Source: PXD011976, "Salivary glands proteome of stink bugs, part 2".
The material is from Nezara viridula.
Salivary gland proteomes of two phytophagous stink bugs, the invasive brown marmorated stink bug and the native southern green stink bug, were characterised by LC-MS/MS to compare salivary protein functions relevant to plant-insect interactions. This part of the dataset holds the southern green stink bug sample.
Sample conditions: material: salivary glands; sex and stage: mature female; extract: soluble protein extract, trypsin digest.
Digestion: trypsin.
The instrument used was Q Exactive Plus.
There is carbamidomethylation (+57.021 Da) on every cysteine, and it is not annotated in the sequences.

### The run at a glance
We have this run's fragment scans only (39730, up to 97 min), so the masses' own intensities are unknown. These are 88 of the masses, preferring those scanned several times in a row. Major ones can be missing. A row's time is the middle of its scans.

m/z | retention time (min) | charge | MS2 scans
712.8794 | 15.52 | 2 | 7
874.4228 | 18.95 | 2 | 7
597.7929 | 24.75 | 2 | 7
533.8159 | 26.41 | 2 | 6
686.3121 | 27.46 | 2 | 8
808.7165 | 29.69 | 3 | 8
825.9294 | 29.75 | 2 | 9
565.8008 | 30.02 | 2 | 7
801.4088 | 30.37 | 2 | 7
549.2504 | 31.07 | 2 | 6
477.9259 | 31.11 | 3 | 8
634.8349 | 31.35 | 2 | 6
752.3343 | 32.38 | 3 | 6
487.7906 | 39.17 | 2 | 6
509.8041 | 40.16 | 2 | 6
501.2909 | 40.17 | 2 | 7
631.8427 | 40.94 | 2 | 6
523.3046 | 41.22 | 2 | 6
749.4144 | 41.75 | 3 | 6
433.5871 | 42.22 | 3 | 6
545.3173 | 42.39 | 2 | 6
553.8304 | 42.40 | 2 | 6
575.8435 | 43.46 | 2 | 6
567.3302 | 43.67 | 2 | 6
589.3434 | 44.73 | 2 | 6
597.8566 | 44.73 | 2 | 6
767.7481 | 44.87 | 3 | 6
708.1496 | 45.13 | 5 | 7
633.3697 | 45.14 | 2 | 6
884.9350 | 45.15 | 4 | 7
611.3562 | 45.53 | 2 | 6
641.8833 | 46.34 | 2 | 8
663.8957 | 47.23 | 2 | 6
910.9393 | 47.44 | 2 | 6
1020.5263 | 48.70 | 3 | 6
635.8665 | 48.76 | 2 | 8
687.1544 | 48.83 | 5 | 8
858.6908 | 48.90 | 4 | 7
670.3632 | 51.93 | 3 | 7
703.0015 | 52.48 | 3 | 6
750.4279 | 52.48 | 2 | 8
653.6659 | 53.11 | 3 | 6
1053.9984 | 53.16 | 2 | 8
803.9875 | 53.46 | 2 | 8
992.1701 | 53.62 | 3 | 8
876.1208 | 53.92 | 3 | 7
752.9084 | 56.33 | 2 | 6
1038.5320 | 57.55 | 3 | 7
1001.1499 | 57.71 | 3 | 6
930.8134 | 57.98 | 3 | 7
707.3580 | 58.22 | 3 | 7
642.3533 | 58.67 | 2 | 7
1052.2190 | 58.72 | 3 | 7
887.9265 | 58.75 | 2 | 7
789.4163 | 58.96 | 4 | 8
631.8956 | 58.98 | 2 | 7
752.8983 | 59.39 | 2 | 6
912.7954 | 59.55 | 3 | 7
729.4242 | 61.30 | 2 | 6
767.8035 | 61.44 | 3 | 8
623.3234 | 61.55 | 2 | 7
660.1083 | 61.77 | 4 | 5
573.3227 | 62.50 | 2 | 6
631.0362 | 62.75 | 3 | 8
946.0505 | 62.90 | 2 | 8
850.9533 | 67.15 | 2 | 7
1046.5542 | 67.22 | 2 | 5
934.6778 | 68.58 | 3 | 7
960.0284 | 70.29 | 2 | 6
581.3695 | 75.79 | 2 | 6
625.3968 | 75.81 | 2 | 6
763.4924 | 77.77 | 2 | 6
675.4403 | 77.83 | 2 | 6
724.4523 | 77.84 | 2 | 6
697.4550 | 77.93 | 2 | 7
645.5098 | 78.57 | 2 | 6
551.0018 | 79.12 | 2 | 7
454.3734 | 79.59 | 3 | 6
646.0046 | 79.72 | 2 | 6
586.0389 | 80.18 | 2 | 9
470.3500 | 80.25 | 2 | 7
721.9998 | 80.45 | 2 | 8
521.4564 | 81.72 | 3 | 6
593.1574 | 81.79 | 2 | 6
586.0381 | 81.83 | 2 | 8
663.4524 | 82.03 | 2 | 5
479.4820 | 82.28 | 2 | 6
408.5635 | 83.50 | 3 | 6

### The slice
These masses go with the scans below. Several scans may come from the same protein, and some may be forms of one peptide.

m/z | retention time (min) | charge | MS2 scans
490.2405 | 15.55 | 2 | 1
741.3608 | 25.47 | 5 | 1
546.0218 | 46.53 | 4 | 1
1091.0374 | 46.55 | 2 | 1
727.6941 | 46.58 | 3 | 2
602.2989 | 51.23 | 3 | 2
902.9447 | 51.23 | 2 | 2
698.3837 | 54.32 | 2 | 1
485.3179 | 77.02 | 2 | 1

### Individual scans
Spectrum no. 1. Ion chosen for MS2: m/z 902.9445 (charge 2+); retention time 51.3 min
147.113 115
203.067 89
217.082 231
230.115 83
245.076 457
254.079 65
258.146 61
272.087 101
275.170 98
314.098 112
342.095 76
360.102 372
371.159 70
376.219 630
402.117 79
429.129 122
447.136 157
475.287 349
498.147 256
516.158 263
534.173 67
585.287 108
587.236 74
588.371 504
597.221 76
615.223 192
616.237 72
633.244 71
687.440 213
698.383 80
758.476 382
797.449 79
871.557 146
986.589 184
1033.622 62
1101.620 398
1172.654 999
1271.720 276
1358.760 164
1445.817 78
Interpretation: DEDSSVADDIAVLVTQK
Probability: 0.99
Protein: Peptidase S1 domain-containing protein (NEZAVI_LOCUS10084, A0A9P0HFL5)
What each peak is: 147.113 y1 +K; 275.170 y2 +Q; 376.219 y3 +T; 475.287 y4 +V; 588.371 y5 +L; 687.440 y6 +V; 758.476 y7 +A; 871.557 y8 +I; 986.589 y9 +D; 1101.620 y10 +D; 1172.654 y11 +A; 1271.720 y12 +V; 1358.760 y13 +S; 245.076 b2 +DE; 360.102 b3 +D; 447.136 b4 +S; 534.173 b5 +S; 258.146 y2-NH3; 342.095 b3-H2O; 429.129 b4-H2O; 516.158 b5-H2O; 615.223 b6-H2O; 217.082 a2; 203.067 internal DS; 230.115 internal TQ

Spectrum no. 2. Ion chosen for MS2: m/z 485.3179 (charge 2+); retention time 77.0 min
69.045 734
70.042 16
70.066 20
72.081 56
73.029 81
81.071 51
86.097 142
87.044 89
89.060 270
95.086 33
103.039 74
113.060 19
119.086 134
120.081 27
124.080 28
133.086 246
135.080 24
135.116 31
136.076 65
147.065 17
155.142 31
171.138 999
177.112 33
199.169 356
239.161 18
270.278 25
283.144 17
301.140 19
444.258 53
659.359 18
Interpretation: unknown

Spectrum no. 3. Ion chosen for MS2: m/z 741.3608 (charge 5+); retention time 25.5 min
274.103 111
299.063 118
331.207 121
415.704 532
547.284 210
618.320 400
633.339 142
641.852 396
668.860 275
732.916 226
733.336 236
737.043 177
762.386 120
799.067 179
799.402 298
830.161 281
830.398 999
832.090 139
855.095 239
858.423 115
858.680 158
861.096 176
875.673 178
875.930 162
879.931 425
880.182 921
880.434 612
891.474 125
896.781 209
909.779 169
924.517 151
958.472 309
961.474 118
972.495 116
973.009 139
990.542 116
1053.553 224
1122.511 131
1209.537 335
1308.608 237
Interpretation: GESLNSSRPPDRPLPSEPVNHQVSYEPDASEGVR
Probability: 0.90
Protein: protein-tyrosine-phosphatase (NEZAVI_LOCUS2892, A0A9P0H1X7)
What each peak is: 331.207 y3 +GVR; 547.284 y5 +SE; 618.320 y6 +A; 830.398 y8 +PD; 415.704 y8^2; 1122.511 y10 +YE; 1209.537 y11 +S; 1308.608 y12 +V; 855.095 y23^3; 274.103 b3 +GES; 799.067 b22^3; 832.090 b23^3 +V; 861.096 b24^3 +S; 958.472 b26^3 +YE; 799.402 b22^3 M+1

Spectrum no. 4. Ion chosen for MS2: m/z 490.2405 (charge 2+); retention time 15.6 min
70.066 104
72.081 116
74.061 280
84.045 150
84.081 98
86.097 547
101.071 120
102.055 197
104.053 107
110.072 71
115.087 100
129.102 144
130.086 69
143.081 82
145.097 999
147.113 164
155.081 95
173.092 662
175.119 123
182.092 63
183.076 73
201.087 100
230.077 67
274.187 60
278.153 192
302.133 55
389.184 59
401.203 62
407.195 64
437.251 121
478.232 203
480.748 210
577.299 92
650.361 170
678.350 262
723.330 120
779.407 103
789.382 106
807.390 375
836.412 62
Interpretation: TAETVAEMK
Probability: 0.99
Protein: protein-tyrosine-phosphatase (NEZAVI_LOCUS2892, A0A9P0H1X7)
What each peak is: 147.113 y1 +K; 278.153 y2 +M; 407.195 y3 +E; 478.232 y4 +A; 577.299 y5 +V; 678.350 y6 +T; 807.390 y7 +E; 173.092 b2 +TA; 302.133 b3 +E; 129.102 y1-H2O; 130.086 y1-NH3; 389.184 y3-H2O; 789.382 y7-H2O; 155.081 b2-H2O; 74.061 a1; 145.097 a2; 183.076 internal AE-H2O; 201.087 internal AE; 401.203 internal AETV; 72.081 immonium V; 84.045 immonium E-H2O; 84.081 immonium K-NH3; 102.055 immonium E; 104.053 immonium M

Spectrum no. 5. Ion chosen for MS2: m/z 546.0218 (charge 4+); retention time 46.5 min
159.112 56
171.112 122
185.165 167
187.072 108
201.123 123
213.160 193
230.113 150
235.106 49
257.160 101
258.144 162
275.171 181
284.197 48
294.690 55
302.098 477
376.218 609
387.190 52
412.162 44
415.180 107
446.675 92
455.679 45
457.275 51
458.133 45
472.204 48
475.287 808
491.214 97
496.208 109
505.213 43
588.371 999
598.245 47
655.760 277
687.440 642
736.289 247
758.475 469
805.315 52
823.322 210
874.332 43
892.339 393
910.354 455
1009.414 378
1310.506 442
Against scan 1, this peptide measures about 376.18 Da heavier. Recurring here: that scan's y2, y3, y4, y5, y6 and y7. Moved by the same mass: scan 1's b3 to 736.289 (b6 here), b4 to 823.322 (b7 here), b5 to 910.354 (b8 here).
Interpretation: GYRDEDSSVADDIAVLVTQK
Probability: 0.99
Protein: Peptidase S1 domain-containing protein (NEZAVI_LOCUS10084, A0A9P0HFL5)
What each peak is: 275.171 y2 +QK; 376.218 y3 +T; 475.287 y4 +V; 588.371 y5 +L; 294.690 y5^2; 687.440 y6 +V; 758.475 y7 +A; 736.289 b6; 823.322 b7 +S; 412.162 b7^2; 910.354 b8 +S; 455.679 b8^2; 1009.414 b9 +V; 505.213 b9^2; 598.245 b11^2 +AD; 1310.506 b12 +D; 655.760 b12^2; 257.160 y2-H2O; 258.144 y2-NH3; 457.275 y4-H2O; 805.315 b7-H2O; 892.339 b8-H2O; 446.675 b8-H2O^2; 496.208 b9-H2O^2; 171.112 internal VA; 185.165 internal VL-CO; 187.072 internal AD; 201.123 internal VT; 213.160 internal VL; 230.113 internal TQ; 284.197 internal IAV; 302.098 internal ADD; 415.180 internal ADDI

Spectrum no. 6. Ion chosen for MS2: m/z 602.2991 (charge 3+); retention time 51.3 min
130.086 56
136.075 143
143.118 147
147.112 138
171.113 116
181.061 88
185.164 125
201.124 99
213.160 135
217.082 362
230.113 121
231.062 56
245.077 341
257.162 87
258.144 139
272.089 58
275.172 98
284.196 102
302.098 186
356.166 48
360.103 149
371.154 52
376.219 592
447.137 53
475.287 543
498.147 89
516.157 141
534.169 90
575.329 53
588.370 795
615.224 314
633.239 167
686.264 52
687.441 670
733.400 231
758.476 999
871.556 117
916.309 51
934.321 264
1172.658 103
Same neutral mass as scan 1, in a different charge state and at about the same time. Shared peaks include scan 1's y2, y3, y4, y5, y6, y7, y8 and y11.
Interpretation: DEDSSVADDIAVLVTQK
Probability: 0.99
Protein: Peptidase S1 domain-containing protein (NEZAVI_LOCUS10084, A0A9P0HFL5)
What each peak is: 147.112 y1 +K; 275.172 y2 +Q; 376.219 y3 +T; 475.287 y4 +V; 588.370 y5 +L; 687.441 y6 +V; 758.476 y7 +A; 871.556 y8 +I; 1172.658 y11 +ADD; 245.077 b2 +DE; 360.103 b3 +D; 447.137 b4 +S; 534.169 b5 +S; 633.239 b6 +V; 934.321 b9 +ADD; 130.086 y1-NH3; 257.162 y2-H2O; 258.144 y2-NH3; 516.157 b5-H2O; 615.224 b6-H2O; 686.264 b7-H2O; 916.309 b9-H2O; 217.082 a2; 143.118 internal VA-CO; 171.113 internal VA; 185.164 internal VL-CO; 201.124 internal VT; 213.160 internal VL; 230.113 internal TQ; 231.062 internal DD; 284.196 internal IAV; 302.098 internal ADD

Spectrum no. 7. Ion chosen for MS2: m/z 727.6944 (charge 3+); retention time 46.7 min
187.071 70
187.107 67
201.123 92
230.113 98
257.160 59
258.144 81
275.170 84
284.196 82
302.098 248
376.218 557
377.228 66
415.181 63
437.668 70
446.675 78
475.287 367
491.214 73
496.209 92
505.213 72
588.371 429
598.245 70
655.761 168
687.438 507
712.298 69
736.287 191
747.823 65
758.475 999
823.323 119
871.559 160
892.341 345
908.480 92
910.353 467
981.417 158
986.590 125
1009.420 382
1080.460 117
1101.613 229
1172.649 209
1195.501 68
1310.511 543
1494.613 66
The same neutral mass as scan 5, at another charge and at about the same time. Shared peaks include scan 5's b12, b12^2, y2, y3, y4, y5, y6 and y7.
Interpretation: GYRDEDSSVADDIAVLVTQK
Probability: 0.99
Protein: Peptidase S1 domain-containing protein (NEZAVI_LOCUS10084, A0A9P0HFL5)
What each peak is: 275.170 y2 +QK; 376.218 y3 +T; 475.287 y4 +V; 588.371 y5 +L; 687.438 y6 +V; 758.475 y7 +A; 871.559 y8 +I; 986.590 y9 +D; 1101.613 y10 +D; 1172.649 y11 +A; 736.287 b6; 823.323 b7 +S; 910.353 b8 +S; 1009.420 b9 +V; 505.213 b9^2; 1080.460 b10 +A; 598.245 b11^2 +D; 1310.511 b12 +D; 655.761 b12^2; 712.298 b13^2 +I; 747.823 b14^2 +A; 257.160 y2-H2O; 258.144 y2-NH3; 892.341 b8-H2O; 446.675 b8-H2O^2; 496.209 b9-H2O^2; 187.071 internal AD; 187.107 internal SV; 201.123 internal VT; 230.113 internal TQ; 284.196 internal IAV; 302.098 internal ADD; 415.181 internal ADDI

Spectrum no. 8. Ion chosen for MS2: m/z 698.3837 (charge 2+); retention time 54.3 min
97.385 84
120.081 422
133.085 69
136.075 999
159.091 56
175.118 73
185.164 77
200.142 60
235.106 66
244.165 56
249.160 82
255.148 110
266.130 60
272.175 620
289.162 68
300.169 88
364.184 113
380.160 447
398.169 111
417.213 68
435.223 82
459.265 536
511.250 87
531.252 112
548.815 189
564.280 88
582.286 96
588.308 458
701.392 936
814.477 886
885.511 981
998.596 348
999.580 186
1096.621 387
Interpretation: FSYLAIIEGINR
Probability: 0.99
Protein: protein-tyrosine-phosphatase (NEZAVI_LOCUS2892, A0A9P0H1X7)
What each peak is: 175.118 y1 +R; 289.162 y2 +N; 459.265 y4 +GI; 588.308 y5 +E; 701.392 y6 +I; 814.477 y7 +I; 885.511 y8 +A; 998.596 y9 +L; 235.106 b2 +FS; 398.169 b3 +Y; 511.250 b4 +L; 582.286 b5 +A; 380.160 b3-H2O; 564.280 b5-H2O; 364.184 internal SYL; 435.223 internal SYLA; 120.081 immonium F; 136.075 immonium Y

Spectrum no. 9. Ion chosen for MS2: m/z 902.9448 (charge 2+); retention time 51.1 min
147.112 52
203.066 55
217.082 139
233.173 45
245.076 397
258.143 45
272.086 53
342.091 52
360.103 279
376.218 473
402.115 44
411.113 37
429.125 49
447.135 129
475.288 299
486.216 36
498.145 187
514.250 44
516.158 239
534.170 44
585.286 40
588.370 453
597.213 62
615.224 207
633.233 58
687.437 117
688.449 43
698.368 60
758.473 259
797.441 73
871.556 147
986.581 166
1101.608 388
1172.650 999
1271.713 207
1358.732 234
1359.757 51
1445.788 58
Same neutral mass as scan 6, in a different charge state and at about the same time. The peaks in common include scan 6's y1, y3, y4, y5, y6, y7, y8 and y11.
Interpretation: DEDSSVADDIAVLVTQK
Probability: 0.99
Protein: Peptidase S1 domain-containing protein (NEZAVI_LOCUS10084, A0A9P0HFL5)
What each peak is: 147.112 y1 +K; 376.218 y3 +TQ; 475.288 y4 +V; 588.370 y5 +L; 687.437 y6 +V; 758.473 y7 +A; 871.556 y8 +I; 986.581 y9 +D; 1101.608 y10 +D; 1172.650 y11 +A; 1271.713 y12 +V; 1358.732 y13 +S; 1445.788 y14 +S; 245.076 b2 +DE; 360.103 b3 +D; 447.135 b4 +S; 534.170 b5 +S; 633.233 b6 +V; 258.143 y2-NH3; 342.091 b3-H2O; 429.125 b4-H2O; 516.158 b5-H2O; 615.224 b6-H2O; 217.082 a2; 203.066 internal DS

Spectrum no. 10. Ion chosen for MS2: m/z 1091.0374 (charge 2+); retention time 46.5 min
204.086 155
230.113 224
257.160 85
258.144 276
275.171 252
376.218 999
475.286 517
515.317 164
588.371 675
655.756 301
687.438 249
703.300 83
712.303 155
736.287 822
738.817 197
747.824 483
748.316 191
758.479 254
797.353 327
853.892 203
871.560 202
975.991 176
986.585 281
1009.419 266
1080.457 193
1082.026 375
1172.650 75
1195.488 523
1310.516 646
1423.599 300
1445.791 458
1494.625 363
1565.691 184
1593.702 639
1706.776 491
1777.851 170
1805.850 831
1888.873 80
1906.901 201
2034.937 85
The same neutral mass as scan 7, at another charge and at about the same time. The peaks in common include scan 7's y3, y4, y5, y6, y7, y8, y9 and y11.
Interpretation: GYRDEDSSVADDIAVLVTQK
Probability: 0.99
Protein: Peptidase S1 domain-containing protein (NEZAVI_LOCUS10084, A0A9P0HFL5)
What each peak is: 275.171 y2 +QK; 376.218 y3 +T; 475.286 y4 +V; 588.371 y5 +L; 687.438 y6 +V; 758.479 y7 +A; 871.560 y8 +I; 986.585 y9 +D; 1172.650 y11 +AD; 1445.791 y14 +SSV; 736.287 b6; 1009.419 b9 +SSV; 1080.457 b10 +A; 1195.488 b11 +D; 1310.516 b12 +D; 655.756 b12^2; 1423.599 b13 +I; 712.303 b13^2; 1494.625 b14 +A; 747.824 b14^2; 1593.702 b15 +V; 797.353 b15^2; 1706.776 b16 +L; 853.892 b16^2; 1805.850 b17 +V; 1906.901 b18 +T; 2034.937 b19 +Q; 257.160 y2-H2O; 258.144 y2-NH3; 703.300 b13-H2O^2; 738.817 b14-H2O^2; 1888.873 b18-H2O; 1777.851 a17; 1082.026 precursor-H2O^2; 230.113 internal TQ

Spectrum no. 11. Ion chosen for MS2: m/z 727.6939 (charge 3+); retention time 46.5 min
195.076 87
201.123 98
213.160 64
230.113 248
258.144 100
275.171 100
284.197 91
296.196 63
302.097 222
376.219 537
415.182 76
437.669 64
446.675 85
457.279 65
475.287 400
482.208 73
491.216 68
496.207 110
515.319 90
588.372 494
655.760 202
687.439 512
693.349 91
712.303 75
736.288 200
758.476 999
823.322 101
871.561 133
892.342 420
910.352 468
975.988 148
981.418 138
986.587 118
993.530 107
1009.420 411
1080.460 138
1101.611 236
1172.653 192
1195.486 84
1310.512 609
Same neutral mass as scan 10, in a different charge state and at about the same time. Recurring here: that scan's y3, y4, y5, y6, y7, y8, y9 and y11.
Interpretation: GYRDEDSSVADDIAVLVTQK
Probability: 0.99
Protein: Peptidase S1 domain-containing protein (NEZAVI_LOCUS10084, A0A9P0HFL5)
What each peak is: 275.171 y2 +QK; 376.219 y3 +T; 475.287 y4 +V; 588.372 y5 +L; 687.439 y6 +V; 758.476 y7 +A; 871.561 y8 +I; 986.587 y9 +D; 1101.611 y10 +D; 1172.653 y11 +A; 736.288 b6; 823.322 b7 +S; 910.352 b8 +S; 1009.420 b9 +V; 1080.460 b10 +A; 1195.486 b11 +D; 1310.512 b12 +D; 655.760 b12^2; 712.303 b13^2 +I; 258.144 y2-NH3; 457.279 y4-H2O; 892.342 b8-H2O; 446.675 b8-H2O^2; 496.207 b9-H2O^2; 201.123 internal VT; 213.160 internal VL; 230.113 internal TQ; 284.197 internal IAV; 302.097 internal ADD; 415.182 internal ADDI

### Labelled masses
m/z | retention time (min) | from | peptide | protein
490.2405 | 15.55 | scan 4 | TAETVAEMK | protein-tyrosine-phosphatase (A0A9P0H1X7)
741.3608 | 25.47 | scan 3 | GESLNSSRPPDRPLPSEPVNHQVSYEPDASEGVR | protein-tyrosine-phosphatase (A0A9P0H1X7)
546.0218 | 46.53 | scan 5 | GYRDEDSSVADDIAVLVTQK | Peptidase S1 domain-containing protein (A0A9P0HFL5)
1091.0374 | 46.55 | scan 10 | GYRDEDSSVADDIAVLVTQK | Peptidase S1 domain-containing protein (A0A9P0HFL5)
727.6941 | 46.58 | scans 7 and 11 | GYRDEDSSVADDIAVLVTQK | Peptidase S1 domain-containing protein (A0A9P0HFL5)
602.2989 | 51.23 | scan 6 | DEDSSVADDIAVLVTQK | Peptidase S1 domain-containing protein (A0A9P0HFL5)
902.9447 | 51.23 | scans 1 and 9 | DEDSSVADDIAVLVTQK | Peptidase S1 domain-containing protein (A0A9P0HFL5)
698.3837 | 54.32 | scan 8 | FSYLAIIEGINR | protein-tyrosine-phosphatase (A0A9P0H1X7)
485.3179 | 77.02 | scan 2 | unassigned | -

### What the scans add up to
- Scans 1, 5, 6, 7, 9, 10 and 11: 2 peptides of Peptidase S1 domain-containing protein (NEZAVI_LOCUS10084, A0A9P0HFL5). These scans cover residues 108-127 of its 274 residues.
- Scans 3, 4 and 8: 3 peptides of protein-tyrosine-phosphatase (NEZAVI_LOCUS2892, A0A9P0H1X7). These scans cover residues 281-292, 332-365 and 376-384 of its 427 residues.